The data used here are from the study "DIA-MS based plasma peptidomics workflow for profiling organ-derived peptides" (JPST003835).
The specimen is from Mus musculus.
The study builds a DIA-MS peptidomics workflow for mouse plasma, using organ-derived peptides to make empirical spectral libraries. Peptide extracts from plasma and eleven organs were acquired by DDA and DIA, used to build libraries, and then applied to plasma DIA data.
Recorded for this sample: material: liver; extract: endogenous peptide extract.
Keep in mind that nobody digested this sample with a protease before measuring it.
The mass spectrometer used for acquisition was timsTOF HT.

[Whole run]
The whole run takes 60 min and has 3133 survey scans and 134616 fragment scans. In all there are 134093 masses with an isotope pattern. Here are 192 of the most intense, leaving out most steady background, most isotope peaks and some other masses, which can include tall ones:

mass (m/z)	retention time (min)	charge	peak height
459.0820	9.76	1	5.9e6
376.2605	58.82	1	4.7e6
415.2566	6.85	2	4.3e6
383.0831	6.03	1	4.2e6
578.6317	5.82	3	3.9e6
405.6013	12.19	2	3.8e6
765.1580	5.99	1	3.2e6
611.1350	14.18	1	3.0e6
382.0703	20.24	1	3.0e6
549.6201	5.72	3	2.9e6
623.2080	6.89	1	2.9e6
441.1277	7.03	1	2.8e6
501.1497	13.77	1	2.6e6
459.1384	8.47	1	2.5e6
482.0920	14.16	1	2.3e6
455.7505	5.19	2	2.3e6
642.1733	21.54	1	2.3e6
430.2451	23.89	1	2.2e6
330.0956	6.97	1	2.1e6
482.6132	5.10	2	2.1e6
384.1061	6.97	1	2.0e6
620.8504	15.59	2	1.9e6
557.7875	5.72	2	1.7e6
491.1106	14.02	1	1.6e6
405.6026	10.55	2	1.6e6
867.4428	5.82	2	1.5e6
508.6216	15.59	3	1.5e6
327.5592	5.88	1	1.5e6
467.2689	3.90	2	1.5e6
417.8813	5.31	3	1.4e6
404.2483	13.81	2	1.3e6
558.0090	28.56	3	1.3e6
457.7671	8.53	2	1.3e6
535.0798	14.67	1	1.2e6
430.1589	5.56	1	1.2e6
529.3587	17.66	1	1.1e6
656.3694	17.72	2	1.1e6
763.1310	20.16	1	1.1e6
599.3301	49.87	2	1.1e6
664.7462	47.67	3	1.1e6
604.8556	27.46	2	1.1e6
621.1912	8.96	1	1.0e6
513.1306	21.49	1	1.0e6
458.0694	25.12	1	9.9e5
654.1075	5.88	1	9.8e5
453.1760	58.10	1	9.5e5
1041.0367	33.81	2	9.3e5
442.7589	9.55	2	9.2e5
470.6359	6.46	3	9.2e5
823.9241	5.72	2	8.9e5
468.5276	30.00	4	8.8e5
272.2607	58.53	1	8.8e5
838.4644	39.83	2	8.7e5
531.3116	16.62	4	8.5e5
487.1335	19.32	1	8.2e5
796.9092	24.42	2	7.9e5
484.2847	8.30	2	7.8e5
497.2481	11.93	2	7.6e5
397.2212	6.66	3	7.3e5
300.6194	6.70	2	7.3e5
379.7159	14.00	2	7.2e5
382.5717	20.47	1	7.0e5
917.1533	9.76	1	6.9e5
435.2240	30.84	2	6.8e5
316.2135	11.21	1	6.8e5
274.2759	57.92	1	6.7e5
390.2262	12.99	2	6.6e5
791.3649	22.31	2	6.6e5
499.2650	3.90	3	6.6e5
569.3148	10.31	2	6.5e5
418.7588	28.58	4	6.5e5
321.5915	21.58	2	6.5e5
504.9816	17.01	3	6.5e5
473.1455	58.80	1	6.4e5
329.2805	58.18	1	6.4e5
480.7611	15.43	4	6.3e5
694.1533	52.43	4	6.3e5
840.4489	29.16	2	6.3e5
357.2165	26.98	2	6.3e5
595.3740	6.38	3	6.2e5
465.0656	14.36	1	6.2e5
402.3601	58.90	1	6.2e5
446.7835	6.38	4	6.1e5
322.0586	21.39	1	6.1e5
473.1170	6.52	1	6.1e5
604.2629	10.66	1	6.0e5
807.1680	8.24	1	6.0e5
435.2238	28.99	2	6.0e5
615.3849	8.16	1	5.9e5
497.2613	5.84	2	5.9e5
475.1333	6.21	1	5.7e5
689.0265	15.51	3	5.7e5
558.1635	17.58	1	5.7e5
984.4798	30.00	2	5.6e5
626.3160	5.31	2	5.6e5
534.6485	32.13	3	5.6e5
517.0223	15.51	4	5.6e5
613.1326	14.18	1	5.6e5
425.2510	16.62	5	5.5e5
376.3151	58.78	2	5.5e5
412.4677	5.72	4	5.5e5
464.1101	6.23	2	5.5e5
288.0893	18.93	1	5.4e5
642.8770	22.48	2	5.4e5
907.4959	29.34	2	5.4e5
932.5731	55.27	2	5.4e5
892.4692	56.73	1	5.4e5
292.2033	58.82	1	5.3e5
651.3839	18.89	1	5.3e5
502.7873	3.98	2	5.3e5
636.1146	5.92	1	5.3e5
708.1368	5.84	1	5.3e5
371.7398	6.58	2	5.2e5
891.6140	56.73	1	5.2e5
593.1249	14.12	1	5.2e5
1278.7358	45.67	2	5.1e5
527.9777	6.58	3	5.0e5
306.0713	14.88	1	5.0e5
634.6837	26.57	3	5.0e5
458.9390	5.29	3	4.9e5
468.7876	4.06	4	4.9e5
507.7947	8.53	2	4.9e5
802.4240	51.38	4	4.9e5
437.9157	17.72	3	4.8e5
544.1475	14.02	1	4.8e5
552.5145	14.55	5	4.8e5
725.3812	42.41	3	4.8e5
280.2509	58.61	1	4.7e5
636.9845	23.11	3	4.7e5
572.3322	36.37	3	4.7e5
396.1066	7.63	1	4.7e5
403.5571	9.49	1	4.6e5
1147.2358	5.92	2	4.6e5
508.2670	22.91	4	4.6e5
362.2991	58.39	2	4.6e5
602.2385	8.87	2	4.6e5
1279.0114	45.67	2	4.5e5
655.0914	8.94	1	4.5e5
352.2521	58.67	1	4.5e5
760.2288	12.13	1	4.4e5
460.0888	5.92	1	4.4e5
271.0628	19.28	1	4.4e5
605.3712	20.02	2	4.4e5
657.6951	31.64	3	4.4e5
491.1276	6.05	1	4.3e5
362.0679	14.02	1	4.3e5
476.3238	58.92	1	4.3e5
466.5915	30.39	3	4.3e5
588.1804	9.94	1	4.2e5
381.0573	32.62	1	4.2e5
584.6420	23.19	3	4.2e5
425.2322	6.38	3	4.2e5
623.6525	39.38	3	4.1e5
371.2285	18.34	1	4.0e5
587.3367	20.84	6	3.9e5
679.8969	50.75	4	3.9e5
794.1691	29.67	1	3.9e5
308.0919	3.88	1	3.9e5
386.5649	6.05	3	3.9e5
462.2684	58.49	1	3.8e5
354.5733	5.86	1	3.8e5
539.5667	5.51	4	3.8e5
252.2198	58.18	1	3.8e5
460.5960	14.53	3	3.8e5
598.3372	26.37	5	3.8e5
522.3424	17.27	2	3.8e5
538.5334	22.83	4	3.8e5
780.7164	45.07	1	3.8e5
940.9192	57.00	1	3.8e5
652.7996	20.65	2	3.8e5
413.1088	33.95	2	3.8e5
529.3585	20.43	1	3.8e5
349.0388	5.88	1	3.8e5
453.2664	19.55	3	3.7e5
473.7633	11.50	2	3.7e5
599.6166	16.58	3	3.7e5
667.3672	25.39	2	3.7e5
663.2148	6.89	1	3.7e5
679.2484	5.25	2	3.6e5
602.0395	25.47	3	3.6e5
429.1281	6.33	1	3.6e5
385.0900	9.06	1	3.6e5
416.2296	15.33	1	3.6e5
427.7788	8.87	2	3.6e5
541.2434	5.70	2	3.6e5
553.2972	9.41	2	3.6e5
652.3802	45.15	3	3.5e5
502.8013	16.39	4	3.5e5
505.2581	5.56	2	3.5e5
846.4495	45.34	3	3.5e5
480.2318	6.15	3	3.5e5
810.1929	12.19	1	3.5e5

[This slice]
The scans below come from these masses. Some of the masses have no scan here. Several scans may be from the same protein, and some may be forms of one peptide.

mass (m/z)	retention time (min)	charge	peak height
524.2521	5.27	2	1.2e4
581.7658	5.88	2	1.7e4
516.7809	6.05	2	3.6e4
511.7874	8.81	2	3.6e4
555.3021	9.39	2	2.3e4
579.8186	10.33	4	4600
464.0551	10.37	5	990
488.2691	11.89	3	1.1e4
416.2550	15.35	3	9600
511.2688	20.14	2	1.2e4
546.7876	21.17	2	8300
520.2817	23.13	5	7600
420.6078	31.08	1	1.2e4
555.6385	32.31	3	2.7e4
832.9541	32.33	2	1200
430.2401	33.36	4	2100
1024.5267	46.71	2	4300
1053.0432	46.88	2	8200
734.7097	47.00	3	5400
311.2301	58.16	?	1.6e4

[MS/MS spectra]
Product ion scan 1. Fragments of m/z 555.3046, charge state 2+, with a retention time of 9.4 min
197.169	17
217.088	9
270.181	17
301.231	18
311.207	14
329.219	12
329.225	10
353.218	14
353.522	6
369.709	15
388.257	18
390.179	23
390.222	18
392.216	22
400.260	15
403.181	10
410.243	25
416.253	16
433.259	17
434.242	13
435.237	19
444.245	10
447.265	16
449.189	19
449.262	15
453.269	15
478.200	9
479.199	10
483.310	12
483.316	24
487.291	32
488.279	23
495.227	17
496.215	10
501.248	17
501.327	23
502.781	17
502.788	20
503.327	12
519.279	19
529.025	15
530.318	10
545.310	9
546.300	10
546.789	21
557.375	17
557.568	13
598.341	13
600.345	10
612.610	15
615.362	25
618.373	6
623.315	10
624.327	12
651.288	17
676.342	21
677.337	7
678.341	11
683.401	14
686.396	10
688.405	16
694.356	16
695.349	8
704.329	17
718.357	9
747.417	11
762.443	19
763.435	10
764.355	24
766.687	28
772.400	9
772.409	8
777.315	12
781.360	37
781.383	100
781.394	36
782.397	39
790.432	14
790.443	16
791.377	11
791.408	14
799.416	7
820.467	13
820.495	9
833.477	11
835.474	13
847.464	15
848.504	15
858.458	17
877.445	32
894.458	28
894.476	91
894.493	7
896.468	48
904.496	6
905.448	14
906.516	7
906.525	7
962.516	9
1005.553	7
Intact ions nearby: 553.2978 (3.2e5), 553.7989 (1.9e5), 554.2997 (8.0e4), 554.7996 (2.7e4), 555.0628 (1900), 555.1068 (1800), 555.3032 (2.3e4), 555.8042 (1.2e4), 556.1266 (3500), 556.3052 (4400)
Leading candidate: SKLSAKFGGQS
Assignment confidence: 99%
Source protein: Hsc70-interacting protein (St13, Q99L47)
Matched peaks:
ion	m/z
y5+	495.23
y6+ +K	623.32
y7+ +A	694.36
y8+ +S	781.38
y9+ +L	894.48
b3+ +SKL	329.22
b4+ +S	416.25
b5+ +A	487.29
b7+ +KF	762.44
b8++ +G	410.24
b10++ +GQ	502.78
y5-NH3+	478.20
y7-H2O+	676.34
y7-NH3+	677.34
y8-NH3+	764.36
y9-NH3+	877.45
y10-NH3+	1005.55
b3-H2O+	311.21
a3+	301.23
a4+	388.26
precursor-H2O++	546.30
precursor-NH3++	546.79
internal FGGQ	390.18
internal KLSA	400.26
internal SAKF	434.24

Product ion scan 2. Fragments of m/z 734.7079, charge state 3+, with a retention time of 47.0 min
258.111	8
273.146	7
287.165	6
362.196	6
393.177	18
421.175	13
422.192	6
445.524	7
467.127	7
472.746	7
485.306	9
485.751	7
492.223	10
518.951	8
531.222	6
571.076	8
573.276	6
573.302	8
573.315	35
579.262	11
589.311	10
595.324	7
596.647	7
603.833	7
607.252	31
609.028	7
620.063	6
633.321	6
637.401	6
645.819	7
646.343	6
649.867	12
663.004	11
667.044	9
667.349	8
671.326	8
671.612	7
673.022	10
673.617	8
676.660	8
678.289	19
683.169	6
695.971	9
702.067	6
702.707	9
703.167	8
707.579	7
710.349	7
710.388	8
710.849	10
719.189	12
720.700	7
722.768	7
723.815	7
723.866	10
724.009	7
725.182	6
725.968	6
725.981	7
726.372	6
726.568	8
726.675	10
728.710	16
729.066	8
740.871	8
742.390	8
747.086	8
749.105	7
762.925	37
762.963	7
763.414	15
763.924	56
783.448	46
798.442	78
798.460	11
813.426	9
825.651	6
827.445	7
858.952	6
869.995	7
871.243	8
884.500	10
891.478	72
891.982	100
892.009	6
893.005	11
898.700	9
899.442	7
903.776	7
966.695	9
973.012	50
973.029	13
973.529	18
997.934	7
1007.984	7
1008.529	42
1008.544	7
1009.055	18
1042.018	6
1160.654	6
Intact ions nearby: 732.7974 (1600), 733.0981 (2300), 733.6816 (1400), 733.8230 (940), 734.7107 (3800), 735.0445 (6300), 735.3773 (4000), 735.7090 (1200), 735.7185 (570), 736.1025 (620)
Leading candidate: GEAYWAGGLHLYTPLPFRPG
Assignment confidence: 90%
Source protein: Sorting and assembly machinery component 50 homolog (Samm50, Q8BGH2)
Matched peaks:
ion	m/z
y5+	573.32
y5++	287.17
y7+ +PL	783.45
y8+ +T	884.50
y10+ +LY	1160.65
y14++	762.93
y15++ +A	798.44
y16++ +W	891.48
y17++ +Y	973.01
y18++ +A	1008.53
b3+ +GEA	258.11
b4+ +Y	421.18
b5+ +W	607.25
b6+ +A	678.29
b13++	710.35
a4+	393.18
a5+	579.26
precursor-H2O+++	728.71
internal AYWA	492.22
b13++ isotope	710.85
y16++ isotope	891.98

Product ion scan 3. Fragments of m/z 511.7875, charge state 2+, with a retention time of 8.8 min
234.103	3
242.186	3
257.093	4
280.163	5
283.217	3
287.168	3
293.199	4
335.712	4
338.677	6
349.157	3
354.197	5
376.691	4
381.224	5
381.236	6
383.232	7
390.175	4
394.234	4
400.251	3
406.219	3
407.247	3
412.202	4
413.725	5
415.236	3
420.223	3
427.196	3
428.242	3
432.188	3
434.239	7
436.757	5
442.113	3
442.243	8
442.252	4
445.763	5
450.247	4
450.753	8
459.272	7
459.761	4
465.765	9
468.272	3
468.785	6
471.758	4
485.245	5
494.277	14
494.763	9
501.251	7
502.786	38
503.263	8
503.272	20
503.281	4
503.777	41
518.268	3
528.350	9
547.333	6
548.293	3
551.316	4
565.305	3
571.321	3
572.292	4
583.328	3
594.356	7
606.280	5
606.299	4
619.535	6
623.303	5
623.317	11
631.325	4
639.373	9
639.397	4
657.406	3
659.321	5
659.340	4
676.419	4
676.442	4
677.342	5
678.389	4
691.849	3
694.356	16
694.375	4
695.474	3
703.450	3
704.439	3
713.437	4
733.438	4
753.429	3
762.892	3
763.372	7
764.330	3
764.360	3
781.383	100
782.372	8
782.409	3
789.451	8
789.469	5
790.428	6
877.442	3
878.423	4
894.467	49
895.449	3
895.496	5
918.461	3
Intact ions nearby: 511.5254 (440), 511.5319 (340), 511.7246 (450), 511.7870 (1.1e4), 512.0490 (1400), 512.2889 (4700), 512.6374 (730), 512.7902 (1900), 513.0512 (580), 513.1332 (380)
Against scan 1, the neutral mass is about 87.03 Da lighter. Shared peaks include that scan's y6+, y7+, y8+ and y9+. Moved by the same mass, divided by the ion's charge: scan 1's b3+ to 242.19 (b2+ here), b5+ to 400.25 (b4+ here), b10++ to 459.27 (b9++ here).
Leading candidate: KLSAKFGGQS
Assignment confidence: 99%
Source protein: Hsc70-interacting protein (St13, Q99L47)
Matched peaks:
ion	m/z
y6+	623.32
y7+ +A	694.36
y8+ +S	781.38
y9+ +L	894.47
b2+ +KL	242.19
b4+ +SA	400.25
b5+ +K	528.35
b8+ +FGG	789.47
b9++ +Q	459.27
y6-NH3+	606.28
y7-H2O++	338.68
y8-H2O+	763.37
y8-NH3+	764.36
y9-NH3+	877.44
b4-NH3+	383.23
b6-H2O+	657.41
b9-NH3++	450.75
precursor-H2O++	502.79
precursor-NH3++	503.27
internal FGGQ	390.18
internal SAKF	434.24

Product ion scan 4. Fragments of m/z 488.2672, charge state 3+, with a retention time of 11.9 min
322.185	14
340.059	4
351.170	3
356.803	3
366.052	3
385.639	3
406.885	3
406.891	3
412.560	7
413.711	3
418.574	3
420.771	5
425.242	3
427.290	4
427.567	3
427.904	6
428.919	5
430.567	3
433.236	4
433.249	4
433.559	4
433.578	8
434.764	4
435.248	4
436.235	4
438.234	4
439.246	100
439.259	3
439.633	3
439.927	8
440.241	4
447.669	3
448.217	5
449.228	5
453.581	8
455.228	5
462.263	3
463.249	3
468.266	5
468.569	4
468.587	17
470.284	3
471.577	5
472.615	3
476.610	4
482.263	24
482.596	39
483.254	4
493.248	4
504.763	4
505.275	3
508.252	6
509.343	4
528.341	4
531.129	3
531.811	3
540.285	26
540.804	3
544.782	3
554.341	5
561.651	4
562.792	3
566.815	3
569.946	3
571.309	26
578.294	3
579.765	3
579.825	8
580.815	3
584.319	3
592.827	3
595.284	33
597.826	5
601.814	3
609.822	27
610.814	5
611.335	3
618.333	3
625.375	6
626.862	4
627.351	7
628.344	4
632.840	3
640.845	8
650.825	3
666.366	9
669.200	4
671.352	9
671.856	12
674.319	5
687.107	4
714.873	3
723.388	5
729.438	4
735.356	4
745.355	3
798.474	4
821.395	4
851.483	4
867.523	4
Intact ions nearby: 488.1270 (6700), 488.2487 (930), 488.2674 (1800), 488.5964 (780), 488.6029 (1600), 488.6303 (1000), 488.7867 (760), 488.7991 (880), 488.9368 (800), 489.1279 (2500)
Leading candidate: NIRAVASRSADRF
Assignment confidence: 99%
Source protein: RNA-binding protein PNO1 (Pno1, Q9CPS7)
Matched peaks:
ion	m/z
y2+ +RF	322.19
y4+ +AD	508.25
y5+ +S	595.28
y8++ +ASR	455.23
y9++ +V	504.76
y10++ +A	540.29
y11++ +R	618.33
y11+++	412.56
b5+	554.34
b6+ +A	625.38
b8++ +SR	434.76
b11++ +SAD	571.31
y7-NH3+	821.40
y11-NH3++	609.82
y12-NH3++	666.37
b8-NH3+	851.48
b10-NH3++	505.28
b11-NH3++	562.79
b12-NH3++	640.85
precursor-H2O+++	482.26
precursor-NH3+++	482.60

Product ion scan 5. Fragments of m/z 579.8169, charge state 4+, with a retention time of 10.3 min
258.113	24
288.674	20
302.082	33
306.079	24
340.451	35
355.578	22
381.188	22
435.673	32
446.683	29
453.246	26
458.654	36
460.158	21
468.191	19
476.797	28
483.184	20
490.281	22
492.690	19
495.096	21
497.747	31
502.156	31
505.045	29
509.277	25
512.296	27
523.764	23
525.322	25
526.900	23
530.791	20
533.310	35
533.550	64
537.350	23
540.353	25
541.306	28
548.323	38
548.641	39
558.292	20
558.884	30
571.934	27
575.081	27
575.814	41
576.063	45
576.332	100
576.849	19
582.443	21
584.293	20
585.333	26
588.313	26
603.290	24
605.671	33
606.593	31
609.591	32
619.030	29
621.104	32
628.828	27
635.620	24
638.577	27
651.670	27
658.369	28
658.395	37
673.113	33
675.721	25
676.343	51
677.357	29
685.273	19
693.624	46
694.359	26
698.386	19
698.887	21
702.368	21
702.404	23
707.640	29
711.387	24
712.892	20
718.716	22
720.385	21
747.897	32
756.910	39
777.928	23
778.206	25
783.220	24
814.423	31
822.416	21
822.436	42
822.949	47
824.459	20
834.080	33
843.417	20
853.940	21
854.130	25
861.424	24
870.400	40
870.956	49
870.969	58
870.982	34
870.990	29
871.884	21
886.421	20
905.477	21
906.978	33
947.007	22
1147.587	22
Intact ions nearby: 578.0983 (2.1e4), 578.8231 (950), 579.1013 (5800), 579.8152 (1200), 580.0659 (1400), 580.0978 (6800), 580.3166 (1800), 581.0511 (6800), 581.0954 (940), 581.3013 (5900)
Leading candidate: RGPPPAPPKRDQNTKLSRDW
Assignment confidence: 90%
Source protein: Ras association (RalGDS/AF-6) and pleckstrin homology domains 1 (Raph1, F2Z3U3)
Matched peaks:
ion	m/z
y5+	676.34
y7+ +TK	905.48
y7++	453.25
y9+ +QN	1147.59
y13++	822.44
y14++ +P	870.96
b6+	576.33
b11++	585.33
b14++ +QNT	756.91
b14-H2O++	747.90

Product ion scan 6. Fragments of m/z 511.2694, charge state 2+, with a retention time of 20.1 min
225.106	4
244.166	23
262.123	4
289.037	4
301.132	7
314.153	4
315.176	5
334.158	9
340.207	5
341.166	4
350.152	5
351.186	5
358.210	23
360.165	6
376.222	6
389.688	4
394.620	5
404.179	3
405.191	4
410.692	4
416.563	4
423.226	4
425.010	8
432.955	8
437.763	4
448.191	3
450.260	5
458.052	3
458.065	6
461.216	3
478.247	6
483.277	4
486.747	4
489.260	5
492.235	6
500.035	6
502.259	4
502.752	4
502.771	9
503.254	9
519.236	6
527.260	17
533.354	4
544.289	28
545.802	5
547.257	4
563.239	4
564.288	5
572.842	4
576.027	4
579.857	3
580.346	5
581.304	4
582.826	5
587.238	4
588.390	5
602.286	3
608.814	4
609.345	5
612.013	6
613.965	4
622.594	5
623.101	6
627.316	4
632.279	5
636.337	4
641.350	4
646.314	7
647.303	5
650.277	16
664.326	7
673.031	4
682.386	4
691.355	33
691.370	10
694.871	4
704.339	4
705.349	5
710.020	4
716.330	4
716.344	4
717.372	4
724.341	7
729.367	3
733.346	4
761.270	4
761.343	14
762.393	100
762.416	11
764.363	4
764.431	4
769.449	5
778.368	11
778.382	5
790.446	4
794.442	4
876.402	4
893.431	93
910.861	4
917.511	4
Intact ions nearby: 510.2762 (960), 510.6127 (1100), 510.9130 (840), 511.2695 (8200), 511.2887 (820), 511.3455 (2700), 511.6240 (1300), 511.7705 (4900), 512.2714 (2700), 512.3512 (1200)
Leading candidate: KMAFWNPK
Assignment confidence: 99%
Source protein: Glutathione S-transferase Mu 2 (Gstm2, P15626)
Matched peaks:
ion	m/z
y2+ +PK	244.17
y3+ +N	358.21
y4+ +W	544.29
y5+ +F	691.36
y6+ +A	762.39
y7+ +M	893.43
b4+	478.25
b5+ +W	664.33
b6+ +N	778.37
b6++	389.69
y4-NH3+	527.26
y7-NH3+	876.40
b3-NH3+	314.15
b4-NH3+	461.22
b5-H2O+	646.31
b5-NH3+	647.30
b6-NH3+	761.34
precursor-H2O++	502.26
precursor-NH3++	502.75
internal WN	301.13
internal MAF	350.15
internal AFW	405.19
internal AFWN	519.24

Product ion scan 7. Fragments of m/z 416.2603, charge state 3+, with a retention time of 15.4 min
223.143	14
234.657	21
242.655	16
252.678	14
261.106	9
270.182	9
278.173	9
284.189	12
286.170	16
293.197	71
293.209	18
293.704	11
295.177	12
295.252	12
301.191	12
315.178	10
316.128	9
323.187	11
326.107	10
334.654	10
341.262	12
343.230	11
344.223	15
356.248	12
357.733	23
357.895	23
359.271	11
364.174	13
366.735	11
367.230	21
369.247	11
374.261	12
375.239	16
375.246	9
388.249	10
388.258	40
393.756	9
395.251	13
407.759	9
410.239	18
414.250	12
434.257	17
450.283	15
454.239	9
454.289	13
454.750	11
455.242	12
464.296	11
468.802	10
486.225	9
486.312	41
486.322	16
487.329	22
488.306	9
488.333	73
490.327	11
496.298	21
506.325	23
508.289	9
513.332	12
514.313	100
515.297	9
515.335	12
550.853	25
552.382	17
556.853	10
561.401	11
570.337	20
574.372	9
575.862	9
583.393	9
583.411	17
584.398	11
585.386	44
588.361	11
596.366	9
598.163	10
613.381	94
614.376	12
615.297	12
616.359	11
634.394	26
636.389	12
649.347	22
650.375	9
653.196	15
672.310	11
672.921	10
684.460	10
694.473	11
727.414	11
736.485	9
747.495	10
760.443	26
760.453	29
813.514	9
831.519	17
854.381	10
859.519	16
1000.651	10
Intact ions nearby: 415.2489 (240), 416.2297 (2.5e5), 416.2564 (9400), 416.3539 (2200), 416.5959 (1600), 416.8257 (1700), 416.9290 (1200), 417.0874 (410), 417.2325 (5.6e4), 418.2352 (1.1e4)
Leading candidate: AKRASVFVKLQ
Assignment confidence: 99%
Source protein: Hsc70-interacting protein (St13, Q99L47)
Matched peaks:
ion	m/z
y3+ +KLQ	388.26
y4+ +V	487.33
y5+ +F	634.39
y6++ +V	367.23
y10++	588.36
b5+	514.31
b6+ +V	613.38
b7+ +F	760.44
b8+ +V	859.52
b10++ +KL	550.85
b5-H2O+	496.30
a6+	585.39
a8+	831.52
internal RAS	315.18
internal FVK	375.24
internal RASV	414.25

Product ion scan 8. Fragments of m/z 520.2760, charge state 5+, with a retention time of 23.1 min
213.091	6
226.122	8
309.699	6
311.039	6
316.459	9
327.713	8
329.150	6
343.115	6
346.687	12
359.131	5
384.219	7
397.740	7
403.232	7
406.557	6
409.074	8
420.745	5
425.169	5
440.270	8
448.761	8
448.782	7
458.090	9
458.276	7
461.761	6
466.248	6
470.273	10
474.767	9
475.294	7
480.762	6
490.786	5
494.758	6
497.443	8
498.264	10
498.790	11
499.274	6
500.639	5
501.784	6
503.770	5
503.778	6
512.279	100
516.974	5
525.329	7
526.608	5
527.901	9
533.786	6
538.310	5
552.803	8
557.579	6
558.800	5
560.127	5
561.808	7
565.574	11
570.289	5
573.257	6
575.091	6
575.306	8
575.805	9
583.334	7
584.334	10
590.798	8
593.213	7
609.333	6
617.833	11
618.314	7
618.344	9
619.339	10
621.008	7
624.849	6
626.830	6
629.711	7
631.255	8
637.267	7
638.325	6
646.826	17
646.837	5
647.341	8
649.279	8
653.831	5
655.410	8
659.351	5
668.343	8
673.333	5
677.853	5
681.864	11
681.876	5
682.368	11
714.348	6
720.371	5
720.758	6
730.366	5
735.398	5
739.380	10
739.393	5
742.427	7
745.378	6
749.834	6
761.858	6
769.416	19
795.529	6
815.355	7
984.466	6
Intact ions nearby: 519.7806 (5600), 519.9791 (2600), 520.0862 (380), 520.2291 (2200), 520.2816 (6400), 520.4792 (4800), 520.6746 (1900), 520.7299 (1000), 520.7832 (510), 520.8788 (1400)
Leading candidate: RNPANRLGSGPDGAEEIKRHIFY
Assignment confidence: 90%
Source protein: Ribosomal protein S6 kinase alpha-1 (Rps6ka1, P18653)
Matched peaks:
ion	m/z
y2+ +FY	329.15
y5+ +RHI	735.40
y9++	617.83
y11++ +GA	681.86
y12++ +D	739.38
y18+++	682.37
y19+++ +N	720.37
y21^5 +PA	466.25
b10++	512.28
b12++ +PD	618.31
b13++ +G	646.83
y12-H2O++	730.37
b6-NH3++	346.69
b7-NH3++	403.23
b9-H2O++	474.77
b10-NH3++	503.77
b13-NH3++	638.33
b14-H2O++	673.33

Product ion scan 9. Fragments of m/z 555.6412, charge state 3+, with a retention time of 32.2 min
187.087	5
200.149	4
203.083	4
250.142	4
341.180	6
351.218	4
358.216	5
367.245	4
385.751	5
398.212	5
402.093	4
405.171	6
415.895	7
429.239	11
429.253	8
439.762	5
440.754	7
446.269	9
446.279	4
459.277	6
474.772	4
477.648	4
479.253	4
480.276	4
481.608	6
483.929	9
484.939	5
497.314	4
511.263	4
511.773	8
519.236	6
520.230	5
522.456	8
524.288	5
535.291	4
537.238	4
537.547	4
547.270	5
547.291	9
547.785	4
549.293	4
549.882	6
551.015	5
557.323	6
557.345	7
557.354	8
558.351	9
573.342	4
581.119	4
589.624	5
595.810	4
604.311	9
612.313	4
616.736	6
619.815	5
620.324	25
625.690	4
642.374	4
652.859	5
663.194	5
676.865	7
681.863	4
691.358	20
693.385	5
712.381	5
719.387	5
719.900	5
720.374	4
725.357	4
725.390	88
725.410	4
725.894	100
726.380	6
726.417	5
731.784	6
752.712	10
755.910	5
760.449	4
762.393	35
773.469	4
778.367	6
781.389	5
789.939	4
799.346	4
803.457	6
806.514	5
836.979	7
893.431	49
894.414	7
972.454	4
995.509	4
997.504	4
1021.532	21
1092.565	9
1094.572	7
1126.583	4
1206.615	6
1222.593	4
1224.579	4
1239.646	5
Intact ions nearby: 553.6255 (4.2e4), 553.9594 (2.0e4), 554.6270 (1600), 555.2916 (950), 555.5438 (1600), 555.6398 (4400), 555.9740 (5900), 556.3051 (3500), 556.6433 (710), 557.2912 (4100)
Against scan 6, this peptide measures about 643.38 Da heavier. Shared peaks include that scan's y5+, y6+ and y7+.
Leading candidate: SKPIFAKMAFWNPK
Assignment confidence: 99%
Source protein: Glutathione S-transferase Mu 2 (Gstm2, P15626)
Matched peaks:
ion	m/z
y5+	691.36
y6+ +A	762.39
y7+ +M	893.43
y8+ +K	1021.53
y8++	511.26
y9+ +A	1092.57
y10+ +F	1239.65
y10++	620.32
y11++ +I	676.87
y12++ +P	725.39
y12+++	483.93
b5+	573.34
y3-NH3+	341.18
y10-NH3+	1222.59
internal PIF	358.22
internal PIFA	429.25
internal AFWN	519.24
internal PIFAK	557.35
y12++ isotope	725.89

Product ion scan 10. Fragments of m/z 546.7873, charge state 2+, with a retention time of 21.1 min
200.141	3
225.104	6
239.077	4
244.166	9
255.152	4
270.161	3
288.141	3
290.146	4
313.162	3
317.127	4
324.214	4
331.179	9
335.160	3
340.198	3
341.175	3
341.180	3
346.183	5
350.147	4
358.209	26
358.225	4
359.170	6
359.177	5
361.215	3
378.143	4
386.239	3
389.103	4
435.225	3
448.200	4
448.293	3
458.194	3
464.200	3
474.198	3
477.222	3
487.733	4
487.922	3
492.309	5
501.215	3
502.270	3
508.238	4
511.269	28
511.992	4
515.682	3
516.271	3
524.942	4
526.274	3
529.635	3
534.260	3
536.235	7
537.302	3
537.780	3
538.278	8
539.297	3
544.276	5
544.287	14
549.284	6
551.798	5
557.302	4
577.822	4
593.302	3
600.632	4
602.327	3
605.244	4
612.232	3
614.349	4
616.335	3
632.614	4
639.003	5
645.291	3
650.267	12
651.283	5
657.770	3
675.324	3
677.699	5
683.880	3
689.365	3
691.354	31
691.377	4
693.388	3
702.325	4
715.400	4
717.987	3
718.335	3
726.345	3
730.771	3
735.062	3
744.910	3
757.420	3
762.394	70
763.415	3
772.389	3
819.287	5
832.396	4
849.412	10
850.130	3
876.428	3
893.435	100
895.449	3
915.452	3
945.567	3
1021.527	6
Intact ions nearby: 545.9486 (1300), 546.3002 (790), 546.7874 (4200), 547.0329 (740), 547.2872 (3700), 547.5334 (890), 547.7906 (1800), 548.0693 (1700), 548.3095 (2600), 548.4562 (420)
Relative to scan 6, this peptide measures about 71.04 Da heavier. Shared peaks include scan 6's y2+, y3+, y4+, y5+, y6+ and y7+. Shifted by that mass: scan 6's b4+ to 549.28 (b5+ here), b6+ to 849.41 (b7+ here).
Leading candidate: AKMAFWNPK
Assignment confidence: 99%
Source protein: Glutathione S-transferase Mu 2 (Gstm2, P15626)
Matched peaks:
ion	m/z
y2+ +PK	244.17
y3+ +N	358.21
y4+ +W	544.29
y5+ +F	691.35
y5++	346.18
y6+ +A	762.39
y7+ +M	893.44
y8+ +K	1021.53
y8++	511.27
b2+ +AK	200.14
b3+ +M	331.18
b5+ +AF	549.28
b7+ +WN	849.41
y3-H2O+	340.20
y3-NH3+	341.18
y4-H2O+	526.27
b6-NH3+	718.34
b6-H2O++	359.18
b7-NH3+	832.40
precursor-H2O++	537.78
precursor-NH3++	538.28
internal FWN	448.20
internal MAFW	536.24

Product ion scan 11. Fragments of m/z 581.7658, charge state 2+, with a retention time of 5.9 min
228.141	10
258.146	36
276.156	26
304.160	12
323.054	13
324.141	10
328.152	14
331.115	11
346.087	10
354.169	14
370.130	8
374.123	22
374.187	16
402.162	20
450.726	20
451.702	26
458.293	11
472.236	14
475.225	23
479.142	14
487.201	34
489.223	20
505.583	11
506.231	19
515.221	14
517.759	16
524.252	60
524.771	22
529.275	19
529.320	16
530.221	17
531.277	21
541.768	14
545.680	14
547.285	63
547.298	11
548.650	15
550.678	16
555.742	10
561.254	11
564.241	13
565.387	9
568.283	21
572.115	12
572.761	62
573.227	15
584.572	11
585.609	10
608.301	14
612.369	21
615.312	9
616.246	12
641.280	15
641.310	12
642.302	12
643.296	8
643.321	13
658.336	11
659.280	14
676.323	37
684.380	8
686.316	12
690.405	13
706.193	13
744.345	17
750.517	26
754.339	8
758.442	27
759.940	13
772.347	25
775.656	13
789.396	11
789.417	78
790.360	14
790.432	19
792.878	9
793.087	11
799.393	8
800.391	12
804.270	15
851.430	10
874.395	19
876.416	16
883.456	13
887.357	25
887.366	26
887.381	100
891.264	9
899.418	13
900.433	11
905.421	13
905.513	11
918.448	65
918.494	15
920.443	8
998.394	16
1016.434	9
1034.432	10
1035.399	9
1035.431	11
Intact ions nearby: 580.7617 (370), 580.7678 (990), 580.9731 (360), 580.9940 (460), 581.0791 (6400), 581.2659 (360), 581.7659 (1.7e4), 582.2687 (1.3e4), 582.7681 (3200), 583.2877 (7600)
Leading candidate: DEELERDEK
Assignment confidence: 99%
Source protein: Pyruvate dehydrogenase E1 component subunit beta, mitochondrial (Pdhb, Q9D051)
Matched peaks:
ion	m/z
y2+ +EK	276.16
y4+ +RD	547.29
y5+ +E	676.32
y6+ +L	789.42
y7+ +E	918.45
y8++ +E	524.25
b3+ +DEE	374.12
b4+ +L	487.20
b5+ +E	616.25
b6+ +R	772.35
b7+ +D	887.38
b8+ +E	1016.43
y2-H2O+	258.15
y4-H2O+	529.28
y7-H2O+	900.43
y7-H2O++	450.73
b6-H2O+	754.34
b8-H2O+	998.39
precursor-H2O++	572.76
internal ERDE	530.22

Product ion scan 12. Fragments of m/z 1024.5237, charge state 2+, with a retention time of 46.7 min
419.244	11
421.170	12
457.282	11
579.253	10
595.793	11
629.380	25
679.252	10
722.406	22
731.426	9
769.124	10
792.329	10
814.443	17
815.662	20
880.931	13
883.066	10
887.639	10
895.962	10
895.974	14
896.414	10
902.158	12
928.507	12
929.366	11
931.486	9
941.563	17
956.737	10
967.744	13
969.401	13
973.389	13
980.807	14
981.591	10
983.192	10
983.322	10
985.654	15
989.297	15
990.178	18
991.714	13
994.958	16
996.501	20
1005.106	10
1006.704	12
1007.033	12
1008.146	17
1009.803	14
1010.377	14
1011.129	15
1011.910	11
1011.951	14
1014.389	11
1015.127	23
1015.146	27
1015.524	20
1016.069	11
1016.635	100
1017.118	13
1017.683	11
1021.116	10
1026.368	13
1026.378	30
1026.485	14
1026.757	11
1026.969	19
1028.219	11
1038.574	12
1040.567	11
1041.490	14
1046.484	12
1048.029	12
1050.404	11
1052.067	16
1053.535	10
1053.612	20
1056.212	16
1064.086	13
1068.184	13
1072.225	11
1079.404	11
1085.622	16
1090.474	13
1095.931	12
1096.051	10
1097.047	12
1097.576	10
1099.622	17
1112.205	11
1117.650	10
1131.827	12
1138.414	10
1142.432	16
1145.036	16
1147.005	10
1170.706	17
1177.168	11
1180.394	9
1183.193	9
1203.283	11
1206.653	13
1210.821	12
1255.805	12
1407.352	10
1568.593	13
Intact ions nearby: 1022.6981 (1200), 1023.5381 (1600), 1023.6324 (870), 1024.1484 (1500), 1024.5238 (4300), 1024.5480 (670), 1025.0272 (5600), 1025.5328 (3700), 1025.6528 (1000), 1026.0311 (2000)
Relative to scan 2, this peptide measures about 154.07 Da lighter. Recurring here: that scan's b4+. Moved by the same mass, divided by the ion's charge: scan 2's y5+ to 419.24 (y3+ here), y7+ to 629.38 (y5+ here), y16++ to 814.44 (y14++ here), y17++ to 895.97 (y15++ here), y18++ to 931.49 (y16++ here).
Leading candidate: GEAYWAGGLHLYTPLPFR
Assignment confidence: 90%
Source protein: Sorting and assembly machinery component 50 homolog (Samm50, Q8BGH2)
Matched peaks:
ion	m/z
y3+ +PFR	419.24
y5+ +PL	629.38
y14++	814.44
y15++ +Y	895.97
y16++ +A	931.49
b4+	421.17
b8+	792.33
precursor-H2O++	1015.52

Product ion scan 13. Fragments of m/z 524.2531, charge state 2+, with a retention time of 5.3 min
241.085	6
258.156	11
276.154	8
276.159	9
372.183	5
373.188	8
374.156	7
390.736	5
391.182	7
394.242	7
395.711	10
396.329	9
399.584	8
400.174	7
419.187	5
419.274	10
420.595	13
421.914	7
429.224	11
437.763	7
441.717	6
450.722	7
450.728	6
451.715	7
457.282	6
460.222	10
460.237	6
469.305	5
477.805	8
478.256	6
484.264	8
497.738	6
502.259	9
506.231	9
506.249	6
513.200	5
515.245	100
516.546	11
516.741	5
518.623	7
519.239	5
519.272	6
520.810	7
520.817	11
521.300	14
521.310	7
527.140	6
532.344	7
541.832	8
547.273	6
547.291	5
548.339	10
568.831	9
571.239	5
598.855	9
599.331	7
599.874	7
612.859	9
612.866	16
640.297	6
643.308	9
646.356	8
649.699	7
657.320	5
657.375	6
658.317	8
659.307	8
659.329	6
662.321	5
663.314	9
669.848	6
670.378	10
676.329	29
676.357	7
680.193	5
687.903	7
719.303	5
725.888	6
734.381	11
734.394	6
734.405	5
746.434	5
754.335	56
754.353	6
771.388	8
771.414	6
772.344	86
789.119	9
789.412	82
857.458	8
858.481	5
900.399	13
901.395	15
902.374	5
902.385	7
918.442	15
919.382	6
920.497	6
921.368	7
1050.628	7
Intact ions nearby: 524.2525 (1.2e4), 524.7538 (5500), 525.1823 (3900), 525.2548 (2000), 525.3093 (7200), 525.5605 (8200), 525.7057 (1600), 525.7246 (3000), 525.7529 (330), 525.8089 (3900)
Against scan 11, the neutral mass is about 115.03 Da lighter. Shared peaks include scan 11's y2+, y4+, y5+, y6+ and y7+. Shifted by that mass: that scan's b4+ to 372.18 (b3+ here), b6+ to 657.32 (b5+ here), b7+ to 772.34 (b6+ here), b8+ to 901.40 (b7+ here).
Leading candidate: EELERDEK
Assignment confidence: 99%
Source protein: Pyruvate dehydrogenase E1 component subunit beta, mitochondrial (Pdhb, Q9D051)
Matched peaks:
ion	m/z
y2+ +EK	276.15
y3+ +D	391.18
y4+ +R	547.29
y5+ +E	676.33
y6+ +L	789.41
y7+ +E	918.44
b3+ +EEL	372.18
b5+ +ER	657.32
b6+ +D	772.34
b7+ +E	901.40
y3-NH3+	374.16
y5-H2O+	658.32
y5-NH3+	659.31
y6-H2O+	771.39
y7-H2O++	450.72
b2-H2O+	241.09
b5-NH3+	640.30
b6-H2O+	754.34
precursor-H2O++	515.25

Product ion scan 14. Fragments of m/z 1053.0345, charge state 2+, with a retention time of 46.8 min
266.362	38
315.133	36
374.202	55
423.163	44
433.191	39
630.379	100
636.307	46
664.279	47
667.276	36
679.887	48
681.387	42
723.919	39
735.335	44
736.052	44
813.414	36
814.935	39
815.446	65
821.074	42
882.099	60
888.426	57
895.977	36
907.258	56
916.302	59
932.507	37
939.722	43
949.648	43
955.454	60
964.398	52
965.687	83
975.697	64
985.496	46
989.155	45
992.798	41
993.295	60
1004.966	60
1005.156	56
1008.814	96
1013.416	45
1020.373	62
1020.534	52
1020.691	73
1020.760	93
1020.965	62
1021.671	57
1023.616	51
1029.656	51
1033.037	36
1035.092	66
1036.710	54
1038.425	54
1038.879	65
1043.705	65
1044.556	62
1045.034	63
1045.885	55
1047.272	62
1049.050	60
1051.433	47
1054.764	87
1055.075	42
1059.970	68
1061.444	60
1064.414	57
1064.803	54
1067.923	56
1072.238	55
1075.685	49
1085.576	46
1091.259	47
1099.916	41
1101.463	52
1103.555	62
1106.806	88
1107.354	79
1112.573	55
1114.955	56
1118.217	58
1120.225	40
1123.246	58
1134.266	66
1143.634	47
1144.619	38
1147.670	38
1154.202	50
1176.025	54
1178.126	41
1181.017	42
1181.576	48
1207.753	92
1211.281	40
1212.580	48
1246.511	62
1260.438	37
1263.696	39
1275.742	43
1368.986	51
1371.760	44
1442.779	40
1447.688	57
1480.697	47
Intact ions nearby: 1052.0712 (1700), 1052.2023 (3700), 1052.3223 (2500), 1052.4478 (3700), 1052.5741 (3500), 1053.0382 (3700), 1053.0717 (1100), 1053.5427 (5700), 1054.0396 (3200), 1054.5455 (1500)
Leading candidate: GGEAYWAGGLHLYTPLPFR
Assignment confidence: 60%
Could also be: anything else (prob. 40%)
Source protein: Sorting and assembly machinery component 50 homolog (Samm50, Q8BGH2), if the peptide is right
Matched peaks:
ion	m/z
y9+	1143.63
y15++	895.98
b4+	315.13
b6+ +YW	664.28
b12+	1212.58

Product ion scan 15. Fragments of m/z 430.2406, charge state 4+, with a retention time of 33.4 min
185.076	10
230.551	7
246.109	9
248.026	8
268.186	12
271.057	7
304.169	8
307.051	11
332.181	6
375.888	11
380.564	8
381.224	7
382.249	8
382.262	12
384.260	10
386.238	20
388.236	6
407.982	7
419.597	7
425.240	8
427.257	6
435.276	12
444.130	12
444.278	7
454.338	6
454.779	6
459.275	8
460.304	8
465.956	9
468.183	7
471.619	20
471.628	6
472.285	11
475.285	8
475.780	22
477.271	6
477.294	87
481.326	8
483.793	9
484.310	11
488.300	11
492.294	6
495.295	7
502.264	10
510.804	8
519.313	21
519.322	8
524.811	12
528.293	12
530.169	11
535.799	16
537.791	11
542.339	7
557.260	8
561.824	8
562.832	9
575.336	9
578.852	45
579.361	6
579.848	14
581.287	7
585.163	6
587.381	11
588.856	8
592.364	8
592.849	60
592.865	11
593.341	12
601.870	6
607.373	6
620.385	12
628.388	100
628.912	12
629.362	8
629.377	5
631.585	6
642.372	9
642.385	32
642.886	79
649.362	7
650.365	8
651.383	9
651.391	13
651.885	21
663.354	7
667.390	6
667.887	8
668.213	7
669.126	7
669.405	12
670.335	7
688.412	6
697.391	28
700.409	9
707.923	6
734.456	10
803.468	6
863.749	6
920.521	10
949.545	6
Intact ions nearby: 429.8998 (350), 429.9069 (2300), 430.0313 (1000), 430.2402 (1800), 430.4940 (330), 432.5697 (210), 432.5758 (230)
Leading candidate: (ac)-MDPRKVSELRAFVK
Assignment confidence: 90%
Source protein: Hsc70-interacting protein (St13, Q99L47)
Matched peaks:
ion	m/z
y5+	620.39
y8+ +SEL	949.55
y8++	475.29
y9++ +V	524.81
y10++ +K	588.86
y12+++ +PR	477.29
b5+	670.34
b11++	663.35
y10-H2O++	579.85

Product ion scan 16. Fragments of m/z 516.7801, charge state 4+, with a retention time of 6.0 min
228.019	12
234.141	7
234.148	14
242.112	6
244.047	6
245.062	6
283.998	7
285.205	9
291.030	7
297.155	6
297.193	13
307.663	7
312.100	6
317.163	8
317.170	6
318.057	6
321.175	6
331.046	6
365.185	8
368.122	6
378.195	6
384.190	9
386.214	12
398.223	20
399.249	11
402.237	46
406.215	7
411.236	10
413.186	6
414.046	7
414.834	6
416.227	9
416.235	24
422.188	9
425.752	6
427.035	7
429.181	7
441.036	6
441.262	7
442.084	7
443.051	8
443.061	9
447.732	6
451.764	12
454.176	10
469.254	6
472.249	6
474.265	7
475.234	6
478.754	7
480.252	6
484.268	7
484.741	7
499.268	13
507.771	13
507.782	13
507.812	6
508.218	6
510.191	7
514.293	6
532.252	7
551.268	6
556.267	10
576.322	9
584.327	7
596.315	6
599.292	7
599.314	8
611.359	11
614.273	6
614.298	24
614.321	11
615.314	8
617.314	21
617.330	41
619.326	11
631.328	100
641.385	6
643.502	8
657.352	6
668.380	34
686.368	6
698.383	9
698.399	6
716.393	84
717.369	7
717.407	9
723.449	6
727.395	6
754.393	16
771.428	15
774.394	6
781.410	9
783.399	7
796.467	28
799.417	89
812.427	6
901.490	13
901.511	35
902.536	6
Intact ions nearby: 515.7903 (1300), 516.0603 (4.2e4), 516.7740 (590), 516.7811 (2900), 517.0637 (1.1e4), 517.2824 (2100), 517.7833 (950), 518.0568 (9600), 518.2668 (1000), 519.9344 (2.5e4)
Leading candidate: no confident match
Several fragments fit a peptide of similar m/z: MGKVTNPAKS (2+), giving b3+ 317.16, y4+ 402.24, b4+ 416.24, y7+ 716.39, b8+ 799.42, y9+ 901.51

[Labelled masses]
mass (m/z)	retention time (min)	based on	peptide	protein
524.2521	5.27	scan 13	EELERDEK	Pdhb
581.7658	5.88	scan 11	DEELERDEK	Pdhb
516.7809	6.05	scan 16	not assigned	-
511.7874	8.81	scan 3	KLSAKFGGQS	St13
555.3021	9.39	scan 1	SKLSAKFGGQS	St13
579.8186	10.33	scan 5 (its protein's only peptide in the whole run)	RGPPPAPPKRDQNTKLSRDW	Raph1 (rests on one peptide)
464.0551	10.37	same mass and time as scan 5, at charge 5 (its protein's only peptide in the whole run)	RGPPPAPPKRDQNTKLSRDW	Raph1 (rests on one peptide)
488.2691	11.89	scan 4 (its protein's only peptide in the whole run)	NIRAVASRSADRF	Pno1 (rests on one peptide)
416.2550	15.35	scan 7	AKRASVFVKLQ	St13
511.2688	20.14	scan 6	KMAFWNPK	Gstm2
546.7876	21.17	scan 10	AKMAFWNPK	Gstm2
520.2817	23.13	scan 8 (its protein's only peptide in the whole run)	RNPANRLGSGPDGAEEIKRHIFY	Rps6ka1 (rests on one peptide)
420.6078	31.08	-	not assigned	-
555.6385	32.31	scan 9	SKPIFAKMAFWNPK	Gstm2
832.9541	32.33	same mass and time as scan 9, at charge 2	SKPIFAKMAFWNPK	Gstm2
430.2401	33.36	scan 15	(ac)-MDPRKVSELRAFVK	St13
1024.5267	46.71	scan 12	GEAYWAGGLHLYTPLPFR	Samm50
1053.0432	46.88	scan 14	GGEAYWAGGLHLYTPLPFR (uncertain)	Samm50, if the peptide is right
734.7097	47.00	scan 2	GEAYWAGGLHLYTPLPFRPG	Samm50
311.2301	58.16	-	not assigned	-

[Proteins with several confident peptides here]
- Scans 1, 3, 7 and 15: 4 peptides of Hsc70-interacting protein (St13, Q99L47). These scans cover residues 1-14, 151-161 and 361-371 of its 371 residues.
- Scans 2 and 12: 2 peptides of Sorting and assembly machinery component 50 homolog (Samm50, Q8BGH2). These scans cover residues 364-383 of its 469 residues. Scan 14 may belong here too.
- Scans 6, 9 and 10: 3 peptides of Glutathione S-transferase Mu 2 (Gstm2, P15626). These scans cover residues 205-218 of its 218 residues.
- Scans 11 and 13: 2 peptides of Pyruvate dehydrogenase E1 component subunit beta, mitochondrial (Pdhb, Q9D051). These scans cover residues 44-52 of its 359 residues.